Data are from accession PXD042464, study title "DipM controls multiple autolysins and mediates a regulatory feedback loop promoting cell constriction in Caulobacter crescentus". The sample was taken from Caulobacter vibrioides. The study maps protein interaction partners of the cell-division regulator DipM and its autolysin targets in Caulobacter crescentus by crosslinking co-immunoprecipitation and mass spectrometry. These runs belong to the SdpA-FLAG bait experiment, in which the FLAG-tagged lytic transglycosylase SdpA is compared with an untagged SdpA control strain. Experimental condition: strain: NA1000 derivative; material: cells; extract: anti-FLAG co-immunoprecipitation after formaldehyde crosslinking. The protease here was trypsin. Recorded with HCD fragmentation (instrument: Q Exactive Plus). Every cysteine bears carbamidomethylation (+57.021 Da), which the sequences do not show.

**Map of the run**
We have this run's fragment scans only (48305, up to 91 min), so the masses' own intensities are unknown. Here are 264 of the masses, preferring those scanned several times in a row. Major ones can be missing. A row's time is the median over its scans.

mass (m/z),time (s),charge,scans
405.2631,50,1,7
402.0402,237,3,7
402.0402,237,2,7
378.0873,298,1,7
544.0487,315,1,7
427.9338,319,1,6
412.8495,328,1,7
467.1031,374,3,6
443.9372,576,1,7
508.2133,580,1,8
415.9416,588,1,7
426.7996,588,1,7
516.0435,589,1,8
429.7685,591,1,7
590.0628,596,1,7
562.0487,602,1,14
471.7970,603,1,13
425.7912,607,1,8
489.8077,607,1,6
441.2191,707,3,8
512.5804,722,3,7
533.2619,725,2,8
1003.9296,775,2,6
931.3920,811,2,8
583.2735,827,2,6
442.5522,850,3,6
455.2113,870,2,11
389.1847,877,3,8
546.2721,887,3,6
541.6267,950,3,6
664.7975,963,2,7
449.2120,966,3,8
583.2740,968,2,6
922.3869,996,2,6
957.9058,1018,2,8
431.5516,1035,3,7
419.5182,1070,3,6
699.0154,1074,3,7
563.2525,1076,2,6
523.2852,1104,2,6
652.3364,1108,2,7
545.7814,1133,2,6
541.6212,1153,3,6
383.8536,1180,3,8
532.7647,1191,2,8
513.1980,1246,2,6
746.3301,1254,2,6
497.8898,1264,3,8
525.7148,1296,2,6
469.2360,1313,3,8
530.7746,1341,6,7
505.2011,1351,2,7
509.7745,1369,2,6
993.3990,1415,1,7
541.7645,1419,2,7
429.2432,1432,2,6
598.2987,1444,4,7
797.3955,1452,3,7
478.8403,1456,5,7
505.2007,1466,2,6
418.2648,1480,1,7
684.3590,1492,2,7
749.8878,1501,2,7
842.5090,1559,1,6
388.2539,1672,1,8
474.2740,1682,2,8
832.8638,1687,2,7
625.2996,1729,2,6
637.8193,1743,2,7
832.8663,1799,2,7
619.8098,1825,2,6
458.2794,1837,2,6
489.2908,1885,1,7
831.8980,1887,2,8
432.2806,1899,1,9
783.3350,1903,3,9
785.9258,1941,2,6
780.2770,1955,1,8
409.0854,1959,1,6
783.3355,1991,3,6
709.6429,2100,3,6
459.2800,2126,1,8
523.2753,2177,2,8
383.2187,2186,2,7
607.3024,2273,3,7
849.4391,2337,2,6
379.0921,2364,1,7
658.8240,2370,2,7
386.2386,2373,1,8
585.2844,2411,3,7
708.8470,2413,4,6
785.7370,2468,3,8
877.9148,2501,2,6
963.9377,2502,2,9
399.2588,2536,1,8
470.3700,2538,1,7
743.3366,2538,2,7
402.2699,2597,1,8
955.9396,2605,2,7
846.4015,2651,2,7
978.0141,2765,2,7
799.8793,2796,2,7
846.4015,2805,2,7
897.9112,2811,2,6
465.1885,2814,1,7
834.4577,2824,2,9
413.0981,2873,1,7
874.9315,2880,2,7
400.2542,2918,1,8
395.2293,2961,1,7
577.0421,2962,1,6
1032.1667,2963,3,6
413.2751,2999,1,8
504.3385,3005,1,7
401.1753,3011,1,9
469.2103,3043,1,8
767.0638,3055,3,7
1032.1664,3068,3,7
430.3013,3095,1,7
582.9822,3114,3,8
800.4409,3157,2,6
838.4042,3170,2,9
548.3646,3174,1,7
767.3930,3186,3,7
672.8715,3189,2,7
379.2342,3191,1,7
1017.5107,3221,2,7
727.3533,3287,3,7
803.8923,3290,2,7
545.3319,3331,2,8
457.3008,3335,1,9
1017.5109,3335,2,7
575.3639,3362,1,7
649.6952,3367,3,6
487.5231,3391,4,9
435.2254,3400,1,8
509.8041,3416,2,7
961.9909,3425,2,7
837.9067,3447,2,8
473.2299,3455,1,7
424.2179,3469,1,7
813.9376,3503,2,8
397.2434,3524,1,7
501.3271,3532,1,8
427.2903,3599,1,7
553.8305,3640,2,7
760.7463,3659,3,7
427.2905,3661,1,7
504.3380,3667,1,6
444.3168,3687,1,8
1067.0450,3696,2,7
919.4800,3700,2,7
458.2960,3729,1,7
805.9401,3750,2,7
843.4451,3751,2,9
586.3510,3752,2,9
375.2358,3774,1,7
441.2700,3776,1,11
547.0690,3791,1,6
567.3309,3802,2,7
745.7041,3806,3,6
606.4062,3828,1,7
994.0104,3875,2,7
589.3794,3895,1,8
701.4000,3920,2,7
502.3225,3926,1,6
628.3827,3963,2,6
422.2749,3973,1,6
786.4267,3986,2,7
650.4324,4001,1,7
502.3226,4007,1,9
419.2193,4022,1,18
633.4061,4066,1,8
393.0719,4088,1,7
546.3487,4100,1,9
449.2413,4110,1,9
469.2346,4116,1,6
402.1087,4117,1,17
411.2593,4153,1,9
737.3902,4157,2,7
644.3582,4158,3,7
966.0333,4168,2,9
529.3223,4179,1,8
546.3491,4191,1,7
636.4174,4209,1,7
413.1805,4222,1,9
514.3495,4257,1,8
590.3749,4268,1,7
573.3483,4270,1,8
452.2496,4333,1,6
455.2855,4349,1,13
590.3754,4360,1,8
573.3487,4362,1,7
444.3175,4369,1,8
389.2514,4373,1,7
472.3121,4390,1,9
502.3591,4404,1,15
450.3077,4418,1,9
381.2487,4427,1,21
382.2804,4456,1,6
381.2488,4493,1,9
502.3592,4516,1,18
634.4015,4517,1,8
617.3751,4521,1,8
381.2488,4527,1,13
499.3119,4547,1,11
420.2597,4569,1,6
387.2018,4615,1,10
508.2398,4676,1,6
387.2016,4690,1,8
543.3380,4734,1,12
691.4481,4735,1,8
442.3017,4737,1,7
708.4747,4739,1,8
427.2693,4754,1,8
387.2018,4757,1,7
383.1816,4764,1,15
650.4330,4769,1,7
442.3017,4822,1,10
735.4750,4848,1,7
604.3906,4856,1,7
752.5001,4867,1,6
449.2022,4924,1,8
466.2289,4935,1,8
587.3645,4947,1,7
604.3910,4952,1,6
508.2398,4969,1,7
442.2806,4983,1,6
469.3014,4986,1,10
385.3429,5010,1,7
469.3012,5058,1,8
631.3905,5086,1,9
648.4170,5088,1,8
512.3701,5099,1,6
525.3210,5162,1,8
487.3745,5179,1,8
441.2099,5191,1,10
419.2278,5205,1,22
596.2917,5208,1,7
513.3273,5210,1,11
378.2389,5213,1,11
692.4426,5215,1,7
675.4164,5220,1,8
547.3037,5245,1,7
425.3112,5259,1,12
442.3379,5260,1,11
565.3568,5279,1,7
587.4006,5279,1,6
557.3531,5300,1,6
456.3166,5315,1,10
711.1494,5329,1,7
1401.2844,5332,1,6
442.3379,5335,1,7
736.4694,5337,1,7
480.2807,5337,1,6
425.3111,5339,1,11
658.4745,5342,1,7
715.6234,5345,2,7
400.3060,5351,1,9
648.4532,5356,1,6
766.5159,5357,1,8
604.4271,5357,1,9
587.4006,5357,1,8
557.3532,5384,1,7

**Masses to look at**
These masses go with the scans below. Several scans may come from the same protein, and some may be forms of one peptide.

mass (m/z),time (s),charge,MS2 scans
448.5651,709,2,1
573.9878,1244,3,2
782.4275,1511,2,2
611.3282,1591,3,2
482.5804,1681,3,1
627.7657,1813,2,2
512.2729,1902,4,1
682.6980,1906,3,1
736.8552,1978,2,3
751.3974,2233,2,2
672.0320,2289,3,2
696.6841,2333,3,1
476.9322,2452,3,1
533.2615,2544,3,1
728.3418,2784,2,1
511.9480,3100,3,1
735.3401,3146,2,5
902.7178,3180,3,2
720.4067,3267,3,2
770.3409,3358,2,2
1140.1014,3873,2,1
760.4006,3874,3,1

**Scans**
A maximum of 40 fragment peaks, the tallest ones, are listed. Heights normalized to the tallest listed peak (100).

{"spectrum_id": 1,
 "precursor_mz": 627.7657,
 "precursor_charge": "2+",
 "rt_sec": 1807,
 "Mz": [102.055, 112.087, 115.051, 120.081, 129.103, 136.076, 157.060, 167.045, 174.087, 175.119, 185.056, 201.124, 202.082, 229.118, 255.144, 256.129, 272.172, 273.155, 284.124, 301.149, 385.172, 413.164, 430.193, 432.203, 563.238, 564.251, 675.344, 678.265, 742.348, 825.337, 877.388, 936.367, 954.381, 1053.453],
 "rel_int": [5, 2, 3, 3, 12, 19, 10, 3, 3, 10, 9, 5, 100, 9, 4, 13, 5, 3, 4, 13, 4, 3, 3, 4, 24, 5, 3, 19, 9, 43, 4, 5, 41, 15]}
Putative peptide: SNVEFDMCPR 0.99
Protein: Zn finger TFIIB-family transcription factor (CCNA_02595, A0A0H3CCI4)
Labelled peaks: 202.082 b2 | 825.337 y6 | 954.381 y7 | 563.238 y4 | 678.265 y5 | 1053.453 y8 | 301.149 b3 | 175.119 y1 | 185.056 b2-NH3 | 229.118 internal VE | 936.367 y7-H2O | 102.055 imm. E | 272.172 y2 | 201.124 internal VE-CO | 284.124 b3-NH3 | 432.203 y3 | 255.144 y2-NH3 | 120.081 imm. F | 413.164 b4-NH3 | 273.155 a3 | 430.193 b4 | 174.087 a2 | 112.087 imm. R-NH3

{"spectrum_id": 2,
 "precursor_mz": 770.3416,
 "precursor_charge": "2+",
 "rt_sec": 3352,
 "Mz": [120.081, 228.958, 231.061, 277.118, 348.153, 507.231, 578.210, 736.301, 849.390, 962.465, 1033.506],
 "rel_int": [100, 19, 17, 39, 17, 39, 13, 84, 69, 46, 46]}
Putative peptide: DDFEALLNDSMGGR 0.90
Protein: 30S ribosomal protein S1 (CCNA_03702, A0A0H3CCW5)
Labelled peaks: 120.081 imm. F | 736.301 y7 | 849.390 y8 | 962.465 y9 | 1033.506 y10 | 277.118 internal FE | 507.231 y5 | 231.061 b2 | 348.153 internal FEA | 578.210 b5

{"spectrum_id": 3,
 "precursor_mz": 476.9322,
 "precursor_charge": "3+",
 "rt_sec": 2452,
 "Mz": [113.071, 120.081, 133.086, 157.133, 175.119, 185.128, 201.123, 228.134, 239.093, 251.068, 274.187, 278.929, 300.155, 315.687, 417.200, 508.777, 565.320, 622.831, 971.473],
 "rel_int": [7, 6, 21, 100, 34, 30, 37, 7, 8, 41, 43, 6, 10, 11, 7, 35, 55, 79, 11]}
Putative peptide: ALDLSALDRAEVR 0.99
Protein: Cytidylate kinase (cmk, B8H6A7)
Labelled peaks: 157.133 a2 | 622.831 y11++ | 565.320 y10++ | 274.187 y2 | 201.123 internal LS | 508.777 y9++ | 175.119 y1 | 185.128 b2 | 315.687 y5++ | 300.155 b3

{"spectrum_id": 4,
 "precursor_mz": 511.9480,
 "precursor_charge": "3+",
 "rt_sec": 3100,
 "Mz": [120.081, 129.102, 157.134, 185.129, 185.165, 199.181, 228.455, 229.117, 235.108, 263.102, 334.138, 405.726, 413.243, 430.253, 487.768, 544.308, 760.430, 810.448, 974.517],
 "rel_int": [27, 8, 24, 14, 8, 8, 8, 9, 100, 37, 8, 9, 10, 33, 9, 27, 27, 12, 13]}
Putative peptide: DFAIIDVGLKTEGR 0.90
Protein: 30S ribosomal protein S1 (CCNA_03702, A0A0H3CCW5)
Labelled peaks: 235.108 a2 | 263.102 b2 | 430.253 y8++ | 120.081 imm. F | 760.430 y7 | 544.308 y10++ | 157.134 internal AI-CO | 185.129 internal AI | 974.517 y9 | 487.768 y9++ | 229.117 internal ID | 334.138 b3

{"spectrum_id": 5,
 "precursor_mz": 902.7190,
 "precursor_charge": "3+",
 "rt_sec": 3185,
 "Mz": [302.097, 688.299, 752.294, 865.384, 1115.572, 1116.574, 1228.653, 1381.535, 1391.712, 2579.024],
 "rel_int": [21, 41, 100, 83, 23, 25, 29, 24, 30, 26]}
Putative peptide: ADDM(+15.99)SFNPTRDDFEALLNDSM(+15.99)GGR 0.60
Protein: 30S ribosomal protein S1 (CCNA_03702, A0A0H3CCW5), if the peptide is right
Labelled peaks: 752.294 y7 | 865.384 y8 | 688.299 y7-CH4SO | 1381.535 b12 | 302.097 b3

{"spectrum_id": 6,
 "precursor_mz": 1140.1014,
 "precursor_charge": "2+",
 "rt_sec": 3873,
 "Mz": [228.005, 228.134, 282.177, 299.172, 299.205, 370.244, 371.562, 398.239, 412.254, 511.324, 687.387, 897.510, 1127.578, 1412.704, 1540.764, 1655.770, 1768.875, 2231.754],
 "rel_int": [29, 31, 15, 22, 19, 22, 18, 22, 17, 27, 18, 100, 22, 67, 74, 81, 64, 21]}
Putative peptide: AVGVAILDGAGDLDDPIAAEAVAR 0.90
Protein: Cytidylate kinase (cmk, B8H6A7)
Labelled peaks: 897.510 y9 | 1655.770 y17 | 1540.764 y16 | 1412.704 y14 | 1768.875 y18 | 228.134 b3 | 511.324 b6 | 398.239 b5 | 370.244 a5 | 1127.578 y11 | 687.387 y7

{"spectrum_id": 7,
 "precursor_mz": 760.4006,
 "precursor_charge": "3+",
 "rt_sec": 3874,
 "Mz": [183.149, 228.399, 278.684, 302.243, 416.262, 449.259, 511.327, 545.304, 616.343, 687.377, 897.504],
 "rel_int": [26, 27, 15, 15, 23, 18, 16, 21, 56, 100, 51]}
The same neutral mass as scan 6, at another charge and at about the same time. Recurring here: that scan's b6, y7 and y9.
Putative peptide: AVGVAILDGAGDLDDPIAAEAVAR 0.90
Protein: Cytidylate kinase (cmk, B8H6A7)
Labelled peaks: 687.377 y7 | 616.343 y6 | 897.504 y9 | 416.262 y4 | 545.304 y5 | 449.259 y9++ | 511.327 b6

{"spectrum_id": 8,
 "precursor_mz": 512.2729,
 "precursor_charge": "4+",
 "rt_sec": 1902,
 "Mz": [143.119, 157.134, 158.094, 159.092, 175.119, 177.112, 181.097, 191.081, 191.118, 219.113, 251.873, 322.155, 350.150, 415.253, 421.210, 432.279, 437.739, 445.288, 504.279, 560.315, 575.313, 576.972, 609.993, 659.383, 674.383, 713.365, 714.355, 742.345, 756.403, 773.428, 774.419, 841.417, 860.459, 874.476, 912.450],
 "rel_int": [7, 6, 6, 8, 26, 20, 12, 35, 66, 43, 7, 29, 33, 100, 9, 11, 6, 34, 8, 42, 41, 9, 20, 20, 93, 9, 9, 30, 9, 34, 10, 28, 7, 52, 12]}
Putative peptide: FAVGDRVDAQITNVDKAAR 0.90
Protein: 30S ribosomal protein S1 (CCNA_03702, A0A0H3CCW5)
Labelled peaks: 191.118 a2 | 874.476 y8 | 219.113 b2 | 560.315 y5 | 773.428 y7 | 445.288 y4 | 175.119 y1 | 609.993 y17+++ | 659.383 y6 | 756.403 y7-NH3 | 576.972 y16+++ | 437.739 y8++ | 158.094 y1-NH3

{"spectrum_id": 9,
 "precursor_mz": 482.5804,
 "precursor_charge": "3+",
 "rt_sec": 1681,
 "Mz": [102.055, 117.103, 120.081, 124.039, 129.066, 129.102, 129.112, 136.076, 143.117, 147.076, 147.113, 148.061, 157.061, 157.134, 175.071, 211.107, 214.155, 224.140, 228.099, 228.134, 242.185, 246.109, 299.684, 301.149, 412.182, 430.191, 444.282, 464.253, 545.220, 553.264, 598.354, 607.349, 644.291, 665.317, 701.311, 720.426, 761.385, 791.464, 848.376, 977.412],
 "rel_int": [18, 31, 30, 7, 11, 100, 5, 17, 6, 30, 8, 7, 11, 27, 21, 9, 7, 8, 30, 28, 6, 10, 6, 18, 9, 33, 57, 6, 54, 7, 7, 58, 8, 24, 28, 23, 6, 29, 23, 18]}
Putative peptide: VQLKEFGVDEN(-17.03)GK 0.75
Protein: 30S ribosomal protein S1 (CCNA_03702, A0A0H3CCW5), if the peptide is right
Labelled peaks: 129.102 y1-H2O | 545.220 y5 | 430.191 y4 | 120.081 imm. F | 228.134 b2 | 701.311 y7 | 665.317 y12-NH3++ | 848.376 y8 | 102.055 imm. E | 301.149 y3 | 977.412 y9 | 211.107 b2-NH3 | 412.182 y4-H2O | 147.113 y1 | 644.291 y6 | 553.264 y10++ | 598.354 b5 | 299.684 b5++

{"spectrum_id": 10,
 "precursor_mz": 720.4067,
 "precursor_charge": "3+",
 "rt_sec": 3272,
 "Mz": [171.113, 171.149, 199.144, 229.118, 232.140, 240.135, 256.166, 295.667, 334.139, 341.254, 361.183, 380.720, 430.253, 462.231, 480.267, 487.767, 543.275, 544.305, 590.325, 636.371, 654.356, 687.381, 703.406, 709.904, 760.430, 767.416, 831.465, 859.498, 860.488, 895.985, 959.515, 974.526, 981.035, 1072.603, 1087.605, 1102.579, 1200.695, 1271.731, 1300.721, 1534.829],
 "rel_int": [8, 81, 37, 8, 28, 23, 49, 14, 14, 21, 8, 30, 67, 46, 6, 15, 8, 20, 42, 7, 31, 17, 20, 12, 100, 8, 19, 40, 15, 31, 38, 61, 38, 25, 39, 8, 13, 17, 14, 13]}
Against scan 4, this peptide measures about 625.38 Da heavier. Shared peaks include that scan's y7, y8++, y9, y9++ and y10++. Moved by the same mass: scan 4's b3 to 959.515 (b9 here).
Putative peptide: VVGIEKDFAIIDVGLKTEGR 0.99
Protein: 30S ribosomal protein S1 (CCNA_03702, A0A0H3CCW5)
Labelled peaks: 760.430 y7 | 171.149 a2 | 430.253 y8++ | 974.526 y9 | 256.166 b3 | 462.231 y4 | 590.325 y5 | 859.498 y8 | 1087.605 y10 | 959.515 b9 | 981.035 y18++ | 199.144 b2 | 895.985 y16++ | 380.720 y7++ | 232.140 y2 | 1072.603 b10 | 544.305 y10++ | 703.406 y6 | 831.465 y15++ | 687.381 y19+++ | 1271.731 y12 | 487.767 y9++ | 334.139 internal DFA | 1300.721 b12 | 295.667 y5++ | 1200.695 y11 | 709.904 y13++ | 171.113 internal GI | 361.183 y3 | 229.118 internal ID | 767.416 y14++ | 636.371 y12++ | 480.267 b9++

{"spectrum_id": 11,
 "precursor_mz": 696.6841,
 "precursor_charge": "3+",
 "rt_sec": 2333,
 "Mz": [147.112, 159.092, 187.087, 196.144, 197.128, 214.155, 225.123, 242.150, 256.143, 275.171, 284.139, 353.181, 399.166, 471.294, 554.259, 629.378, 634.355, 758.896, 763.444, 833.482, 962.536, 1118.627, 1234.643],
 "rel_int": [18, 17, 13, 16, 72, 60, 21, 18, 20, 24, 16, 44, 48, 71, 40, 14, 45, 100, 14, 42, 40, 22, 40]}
Putative peptide: QLQSDPWDGVEAKYPVGAK 0.99
Protein: 30S ribosomal protein S1 (CCNA_03702, A0A0H3CCW5)
Labelled peaks: 758.896 y14++ | 197.128 internal PV | 471.294 y5 | 214.155 a2 | 399.166 internal DPW | 634.355 y6 | 353.181 b3-NH3 | 833.482 y8 | 962.536 y9 | 554.259 b5-H2O | 275.171 y3 | 1118.627 y11 | 225.123 b2-NH3 | 256.143 internal PW-CO | 147.112 y1 | 242.150 b2 | 159.092 imm. W | 284.139 internal PW

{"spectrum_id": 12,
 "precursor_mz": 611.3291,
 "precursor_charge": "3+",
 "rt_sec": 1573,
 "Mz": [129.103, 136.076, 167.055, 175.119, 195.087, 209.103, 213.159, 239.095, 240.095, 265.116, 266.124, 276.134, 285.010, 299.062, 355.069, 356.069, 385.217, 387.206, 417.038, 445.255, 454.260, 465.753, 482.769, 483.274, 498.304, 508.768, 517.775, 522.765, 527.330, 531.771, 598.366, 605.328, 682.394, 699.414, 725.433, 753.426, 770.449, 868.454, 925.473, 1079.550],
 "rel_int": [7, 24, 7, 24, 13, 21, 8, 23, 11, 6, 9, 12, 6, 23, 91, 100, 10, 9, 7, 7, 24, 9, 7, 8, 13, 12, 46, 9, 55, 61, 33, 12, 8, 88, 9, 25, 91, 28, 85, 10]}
Putative peptide: unassigned

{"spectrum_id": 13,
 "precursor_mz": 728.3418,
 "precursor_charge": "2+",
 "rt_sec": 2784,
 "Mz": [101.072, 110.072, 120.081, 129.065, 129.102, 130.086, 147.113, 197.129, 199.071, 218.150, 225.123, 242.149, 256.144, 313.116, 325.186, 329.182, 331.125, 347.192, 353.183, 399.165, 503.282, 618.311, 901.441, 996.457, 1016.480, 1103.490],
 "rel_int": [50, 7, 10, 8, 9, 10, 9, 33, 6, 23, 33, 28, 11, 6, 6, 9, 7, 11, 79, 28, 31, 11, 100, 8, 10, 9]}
Putative peptide: (-17.03)-QLQSDPWDGVEAK 0.99
Protein: 30S ribosomal protein S1 (CCNA_03702, A0A0H3CCW5)
Labelled peaks: 901.441 y8 | 353.183 b3 | 101.072 imm. Q | 225.123 b2 | 197.129 a2 | 503.282 y5 | 242.149 internal LQ | 399.165 internal DPW | 218.150 y2 | 618.311 y6 | 347.192 y3 | 130.086 y1-NH3 | 129.102 y1-H2O | 329.182 y3-H2O | 147.113 y1 | 1103.490 y10 | 331.125 internal QSD | 325.186 a3 | 313.116 internal QSD-H2O

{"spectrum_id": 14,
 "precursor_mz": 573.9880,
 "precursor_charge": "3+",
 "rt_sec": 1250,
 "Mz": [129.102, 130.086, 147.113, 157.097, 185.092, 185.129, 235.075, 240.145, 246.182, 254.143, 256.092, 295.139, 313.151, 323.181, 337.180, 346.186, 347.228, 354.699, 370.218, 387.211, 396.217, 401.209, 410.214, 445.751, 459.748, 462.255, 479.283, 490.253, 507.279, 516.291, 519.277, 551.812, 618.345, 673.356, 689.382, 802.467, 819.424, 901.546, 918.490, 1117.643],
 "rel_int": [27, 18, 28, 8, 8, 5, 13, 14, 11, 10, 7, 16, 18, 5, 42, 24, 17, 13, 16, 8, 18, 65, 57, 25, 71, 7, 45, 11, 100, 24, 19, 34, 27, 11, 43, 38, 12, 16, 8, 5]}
Putative peptide: RVNHPSQVLAVGDTVK 0.99
Protein: 30S ribosomal protein S1 (CCNA_03702, A0A0H3CCW5)
Labelled peaks: 507.279 b4 | 459.748 b8++ | 401.209 b7-H2O++ | 410.214 b7++ | 479.283 a4 | 689.382 y7 | 337.180 b6-H2O++ | 802.467 y8 | 551.812 b10++ | 147.113 y1 | 129.102 y1-H2O | 618.345 y6 | 346.186 b6++ | 516.291 b9++ | 519.277 y5 | 130.086 y1-NH3 | 313.151 internal PSQ | 347.228 y3 | 295.139 internal PSQ-H2O | 370.218 b3 | 819.424 b7 | 490.253 b4-NH3 | 246.182 y2 | 673.356 b6-H2O | 254.143 b4++ | 185.092 internal PS | 918.490 b8 | 157.097 internal VG | 462.255 y4 | 185.129 internal LA

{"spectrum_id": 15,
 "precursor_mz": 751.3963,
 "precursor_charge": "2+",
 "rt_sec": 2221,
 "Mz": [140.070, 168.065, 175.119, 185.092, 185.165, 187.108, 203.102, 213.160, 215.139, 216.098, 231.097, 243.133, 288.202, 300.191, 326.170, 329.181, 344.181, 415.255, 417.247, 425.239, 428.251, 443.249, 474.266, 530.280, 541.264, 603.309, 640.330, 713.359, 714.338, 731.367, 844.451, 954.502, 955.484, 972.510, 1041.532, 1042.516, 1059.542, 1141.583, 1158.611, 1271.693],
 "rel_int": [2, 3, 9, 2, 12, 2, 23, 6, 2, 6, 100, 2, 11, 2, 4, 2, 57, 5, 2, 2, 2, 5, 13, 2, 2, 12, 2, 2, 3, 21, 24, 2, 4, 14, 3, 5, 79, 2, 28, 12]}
Putative peptide: TELVSQLQEGEIR 0.99
Protein: 30S ribosomal protein S1 (CCNA_03702, A0A0H3CCW5)
Labelled peaks: 231.097 b2 | 1059.542 y9 | 344.181 b3 | 1158.611 y10 | 844.451 y7 | 203.102 a2 | 731.367 y6 | 972.510 y8 | 474.266 y4 | 185.165 internal LV-CO | 603.309 y5 | 1271.693 y11 | 288.202 y2 | 175.119 y1 | 216.098 internal SQ | 213.160 internal LV | 1042.516 y9-NH3 | 415.255 a4 | 443.249 b4 | 326.170 b3-H2O | 955.484 y8-NH3 | 714.338 y6-NH3 | 1041.532 y9-H2O | 243.133 internal EL | 530.280 b5 | 640.330 b6-H2O | 1141.583 y10-NH3 | 300.191 internal LVS | 713.359 y6-H2O | 187.108 internal VS | 329.181 internal SQL | 417.247 y3 | 425.239 b4-H2O | 215.139 internal EL-CO | 428.251 internal LVSQ | 954.502 y8-H2O

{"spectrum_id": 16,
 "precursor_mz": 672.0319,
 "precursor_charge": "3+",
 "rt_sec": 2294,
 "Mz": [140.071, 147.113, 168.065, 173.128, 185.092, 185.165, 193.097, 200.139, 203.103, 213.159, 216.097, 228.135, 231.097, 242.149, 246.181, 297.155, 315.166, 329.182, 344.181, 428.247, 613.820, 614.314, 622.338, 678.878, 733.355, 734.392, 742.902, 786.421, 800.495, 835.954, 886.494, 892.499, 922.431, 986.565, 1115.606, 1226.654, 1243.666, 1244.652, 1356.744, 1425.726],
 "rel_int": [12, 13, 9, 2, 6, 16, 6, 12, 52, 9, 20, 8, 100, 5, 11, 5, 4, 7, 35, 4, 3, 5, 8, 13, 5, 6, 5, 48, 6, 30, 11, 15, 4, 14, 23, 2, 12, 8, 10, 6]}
Compared with scan 15, this peptide measures about 512.30 Da heavier. Shared peaks include that scan's b2 and b3. Moved by the same mass: scan 15's y2 to 800.495 (y7 here), y4 to 986.565 (y9 here), y5 to 1115.606 (y10 here), y6 to 1243.666 (y11 here), y7 to 1356.744 (y12 here).
Putative peptide: TELVSQLQEGEIREGVVK 0.99
Protein: 30S ribosomal protein S1 (CCNA_03702, A0A0H3CCW5)
Labelled peaks: 231.097 b2 | 203.103 a2 | 786.421 y14++ | 344.181 b3 | 835.954 y15++ | 1115.606 y10 | 216.097 internal SQ | 185.165 internal LV-CO | 892.499 y16++ | 986.565 y9 | 678.878 y12++ | 147.113 y1 | 1243.666 y11 | 246.181 y2 | 1356.744 y12 | 213.159 internal LV | 622.338 y11++ | 329.182 internal SQL | 800.495 y7 | 734.392 y13-NH3++ | 242.149 internal QL | 297.155 internal VSQ-H2O | 742.902 y13++ | 315.166 internal VSQ | 428.247 internal LVSQ | 613.820 y11-NH3++ | 173.128 y3++

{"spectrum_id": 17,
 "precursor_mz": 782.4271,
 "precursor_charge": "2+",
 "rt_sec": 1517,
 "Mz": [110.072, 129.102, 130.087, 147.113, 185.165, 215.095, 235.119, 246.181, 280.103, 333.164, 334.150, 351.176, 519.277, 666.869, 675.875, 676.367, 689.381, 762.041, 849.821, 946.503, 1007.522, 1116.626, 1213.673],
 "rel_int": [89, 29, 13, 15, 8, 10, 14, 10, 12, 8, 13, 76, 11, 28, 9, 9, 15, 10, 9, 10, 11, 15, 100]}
Compared with scan 14, the neutral mass is about 156.10 Da lighter. Recurring here: scan 14's y1, y2, y5 and y7. Shifted by that mass: that scan's b4 to 351.176 (b3 here).
Putative peptide: VNHPSQVLAVGDTVK 0.99
Protein: 30S ribosomal protein S1 (CCNA_03702, A0A0H3CCW5)
Labelled peaks: 1213.673 y12 | 110.072 imm. H | 351.176 b3 | 129.102 y1-H2O | 666.869 y13-H2O++ | 689.381 y7 | 147.113 y1 | 1116.626 y11 | 235.119 internal HP | 130.087 y1-NH3 | 334.150 b3-NH3 | 519.277 y5 | 246.181 y2 | 946.503 b9 | 675.875 y13++ | 333.164 b3-H2O

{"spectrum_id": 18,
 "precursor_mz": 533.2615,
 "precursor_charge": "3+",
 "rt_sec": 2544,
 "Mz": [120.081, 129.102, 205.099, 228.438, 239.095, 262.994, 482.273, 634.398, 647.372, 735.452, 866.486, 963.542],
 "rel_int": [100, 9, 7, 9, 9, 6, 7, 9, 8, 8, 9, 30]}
Putative peptide: FGEDDAPMTAFIRK 0.90
Protein: 30S ribosomal protein S1 (CCNA_03702, A0A0H3CCW5)
Labelled peaks: 120.081 imm. F | 963.542 y8 | 129.102 y1-H2O | 866.486 y7 | 634.398 y5 | 735.452 y6 | 205.099 b2 | 482.273 y8++

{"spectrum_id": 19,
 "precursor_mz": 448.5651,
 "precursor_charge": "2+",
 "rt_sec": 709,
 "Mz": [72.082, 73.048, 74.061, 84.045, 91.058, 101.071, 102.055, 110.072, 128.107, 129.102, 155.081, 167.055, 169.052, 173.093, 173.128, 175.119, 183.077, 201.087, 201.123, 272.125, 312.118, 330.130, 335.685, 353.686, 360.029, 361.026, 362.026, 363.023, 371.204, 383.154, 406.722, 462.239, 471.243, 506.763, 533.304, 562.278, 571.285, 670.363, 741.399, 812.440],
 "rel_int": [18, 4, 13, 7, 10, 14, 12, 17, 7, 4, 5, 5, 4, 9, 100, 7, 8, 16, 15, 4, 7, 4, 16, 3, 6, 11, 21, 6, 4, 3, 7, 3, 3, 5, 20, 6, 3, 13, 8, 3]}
Putative peptide: unidentified

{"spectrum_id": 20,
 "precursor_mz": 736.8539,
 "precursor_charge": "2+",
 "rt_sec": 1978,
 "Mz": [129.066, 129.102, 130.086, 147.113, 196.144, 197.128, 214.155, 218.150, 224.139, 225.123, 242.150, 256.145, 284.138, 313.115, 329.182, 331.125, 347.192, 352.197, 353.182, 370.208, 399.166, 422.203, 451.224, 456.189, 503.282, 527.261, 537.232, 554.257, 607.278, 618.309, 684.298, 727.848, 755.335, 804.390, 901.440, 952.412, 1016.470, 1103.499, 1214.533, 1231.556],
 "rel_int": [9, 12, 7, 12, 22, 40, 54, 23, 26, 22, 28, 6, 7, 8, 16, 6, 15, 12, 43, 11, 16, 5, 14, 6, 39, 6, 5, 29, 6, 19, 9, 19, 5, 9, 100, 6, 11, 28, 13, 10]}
Compared with scan 13, this peptide measures about 17.02 Da heavier. The peaks in common include scan 13's y1, y2, y3, y5, y6, y8 and y10. Moved by the same mass: scan 13's b2 to 242.150, b3 to 370.208.
Putative peptide: QLQSDPWDGVEAK 0.99
Protein: 30S ribosomal protein S1 (CCNA_03702, A0A0H3CCW5)
Labelled peaks: 901.440 y8 | 214.155 a2 | 353.182 b3-NH3 | 503.282 y5 | 554.257 b5-H2O | 1103.499 y10 | 242.150 b2 | 224.139 b2-H2O | 218.150 y2 | 225.123 b2-NH3 | 727.848 p-H2O++ | 618.309 y6 | 399.166 internal DPW | 329.182 y3-H2O | 347.192 y3 | 451.224 y8++ | 1214.533 y11-NH3 | 129.102 y1-H2O | 147.113 y1 | 352.197 b3-H2O | 370.208 b3 | 1016.470 y9 | 1231.556 y11 | 804.390 y7 | 684.298 internal PWDGVE | 313.115 internal QSD-H2O | 130.086 y1-NH3 | 284.138 internal PW | 331.125 internal QSD | 256.145 internal PW-CO | 952.412 b8-H2O | 607.278 y11-H2O++ | 456.189 internal PWDG

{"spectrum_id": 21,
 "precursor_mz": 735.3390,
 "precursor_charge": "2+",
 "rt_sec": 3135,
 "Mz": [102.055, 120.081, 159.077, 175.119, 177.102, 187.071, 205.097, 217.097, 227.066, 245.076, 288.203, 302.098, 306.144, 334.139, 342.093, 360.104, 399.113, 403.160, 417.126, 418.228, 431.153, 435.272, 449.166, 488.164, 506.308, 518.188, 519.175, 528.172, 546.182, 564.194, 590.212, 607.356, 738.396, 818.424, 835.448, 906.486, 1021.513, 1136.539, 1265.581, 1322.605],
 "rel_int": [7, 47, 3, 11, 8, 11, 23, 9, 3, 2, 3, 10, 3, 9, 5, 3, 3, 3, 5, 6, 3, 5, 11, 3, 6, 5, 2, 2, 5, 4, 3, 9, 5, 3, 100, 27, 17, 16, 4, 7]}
Against scan 18, the neutral mass is about 128.10 Da lighter. Recurring here: that scan's b2. Moved by the same mass, divided by the ion's charge: scan 18's y5 to 506.308 (y4 here), y6 to 607.356 (y5 here), y7 to 738.396 (y6 here), y8 to 835.448 (y7 here), y8++ to 418.228 (y7++ here).
Putative peptide: FGEDDAPMTAFIR 0.99
Protein: 30S ribosomal protein S1 (CCNA_03702, A0A0H3CCW5)
Labelled peaks: 835.448 y7 | 120.081 imm. F | 906.486 y8 | 205.097 b2 | 1021.513 y9 | 1136.539 y10 | 175.119 y1 | 187.071 internal GE | 449.166 b4 | 302.098 internal GED | 334.139 b3 | 607.356 y5 | 177.102 a2 | 1322.605 y12 | 102.055 imm. E | 418.228 y7++ | 506.308 y4 | 435.272 y3 | 738.396 y6 | 342.093 internal EDD-H2O | 417.126 internal GEDD | 546.182 b5-H2O | 564.194 b5 | 1265.581 y11 | 360.104 internal EDD | 288.203 y2 | 159.077 internal GE-CO | 306.144 a3 | 818.424 y7-NH3 | 227.066 internal ED-H2O | 431.153 b4-H2O | 245.076 internal ED

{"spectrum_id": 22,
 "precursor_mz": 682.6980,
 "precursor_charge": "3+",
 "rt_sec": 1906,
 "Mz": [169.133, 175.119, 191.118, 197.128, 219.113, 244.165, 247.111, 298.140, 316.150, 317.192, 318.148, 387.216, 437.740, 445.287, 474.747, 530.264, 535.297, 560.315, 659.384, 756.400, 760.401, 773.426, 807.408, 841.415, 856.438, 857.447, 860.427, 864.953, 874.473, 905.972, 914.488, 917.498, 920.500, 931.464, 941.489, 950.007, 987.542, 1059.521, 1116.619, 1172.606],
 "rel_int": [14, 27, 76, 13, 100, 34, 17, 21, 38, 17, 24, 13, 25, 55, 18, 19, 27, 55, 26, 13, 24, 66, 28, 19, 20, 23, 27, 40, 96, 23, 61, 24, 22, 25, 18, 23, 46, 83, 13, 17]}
Same neutral mass as scan 8, at another charge and at about the same time. The peaks in common include scan 8's b2, y1, y4, y5, y6, y7, y8 and y8++.
Putative peptide: FAVGDRVDAQITNVDKAAR 0.99
Protein: 30S ribosomal protein S1 (CCNA_03702, A0A0H3CCW5)
Labelled peaks: 219.113 b2 | 874.473 y8 | 1059.521 b10 | 191.118 a2 | 773.426 y7 | 914.488 y17++ | 445.287 y4 | 560.315 y5 | 864.953 y16++ | 860.427 b8 | 175.119 y1 | 659.384 y6 | 437.740 y8++ | 931.464 b9 | 950.007 y18++ | 905.972 y17-NH3++ | 857.447 y8-NH3 | 856.438 b16-H2O++ | 530.264 b10++ | 941.489 y18-NH3++ | 317.192 y3 | 1172.606 b11 | 756.400 y7-NH3 | 387.216 y7++

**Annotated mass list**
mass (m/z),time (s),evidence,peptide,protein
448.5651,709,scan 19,unlabelled,-
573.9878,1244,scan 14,RVNHPSQVLAVGDTVK,30S ribosomal protein S1 (A0A0H3CCW5)
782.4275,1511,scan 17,VNHPSQVLAVGDTVK,30S ribosomal protein S1 (A0A0H3CCW5)
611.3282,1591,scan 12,unlabelled,-
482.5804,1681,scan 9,VQLKEFGVDEN(-17.03)GK (uncertain),"30S ribosomal protein S1 (A0A0H3CCW5), if the peptide is right"
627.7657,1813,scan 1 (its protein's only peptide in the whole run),SNVEFDMCPR,Zn finger TFIIB-family transcription factor (A0A0H3CCI4) (rests on one peptide)
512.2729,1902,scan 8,FAVGDRVDAQITNVDKAAR,30S ribosomal protein S1 (A0A0H3CCW5)
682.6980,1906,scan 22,FAVGDRVDAQITNVDKAAR,30S ribosomal protein S1 (A0A0H3CCW5)
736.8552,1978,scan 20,QLQSDPWDGVEAK,30S ribosomal protein S1 (A0A0H3CCW5)
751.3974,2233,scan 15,TELVSQLQEGEIR,30S ribosomal protein S1 (A0A0H3CCW5)
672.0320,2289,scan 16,TELVSQLQEGEIREGVVK,30S ribosomal protein S1 (A0A0H3CCW5)
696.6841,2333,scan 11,QLQSDPWDGVEAKYPVGAK,30S ribosomal protein S1 (A0A0H3CCW5)
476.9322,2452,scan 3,ALDLSALDRAEVR,cmk
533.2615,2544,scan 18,FGEDDAPMTAFIRK,30S ribosomal protein S1 (A0A0H3CCW5)
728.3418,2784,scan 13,(-17.03)-QLQSDPWDGVEAK,30S ribosomal protein S1 (A0A0H3CCW5)
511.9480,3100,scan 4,DFAIIDVGLKTEGR,30S ribosomal protein S1 (A0A0H3CCW5)
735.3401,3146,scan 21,FGEDDAPMTAFIR,30S ribosomal protein S1 (A0A0H3CCW5)
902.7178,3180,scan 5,ADDM(+15.99)SFNPTRDDFEALLNDSM(+15.99)GGR (uncertain),"30S ribosomal protein S1 (A0A0H3CCW5), if the peptide is right"
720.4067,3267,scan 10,VVGIEKDFAIIDVGLKTEGR,30S ribosomal protein S1 (A0A0H3CCW5)
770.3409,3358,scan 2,DDFEALLNDSMGGR,30S ribosomal protein S1 (A0A0H3CCW5)
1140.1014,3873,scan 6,AVGVAILDGAGDLDDPIAAEAVAR,cmk
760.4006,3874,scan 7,AVGVAILDGAGDLDDPIAAEAVAR,cmk

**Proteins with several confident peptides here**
- Scans 2, 4, 8, 10, 11, 13, 14, 15, 16, 17, 18, 20, 21 and 22: 12 peptides of 30S ribosomal protein S1 (CCNA_03702, A0A0H3CCW5). These scans cover residues 12-25, 37-56, 193-210, 237-252, 271-289, 478-491 and 506-524 of its 569 residues. Scans 5 and 9 may belong here too.
- Scans 3, 6 and 7: 2 peptides of Cytidylate kinase (cmk, B8H6A7). These scans cover residues 39-75 of its 213 residues.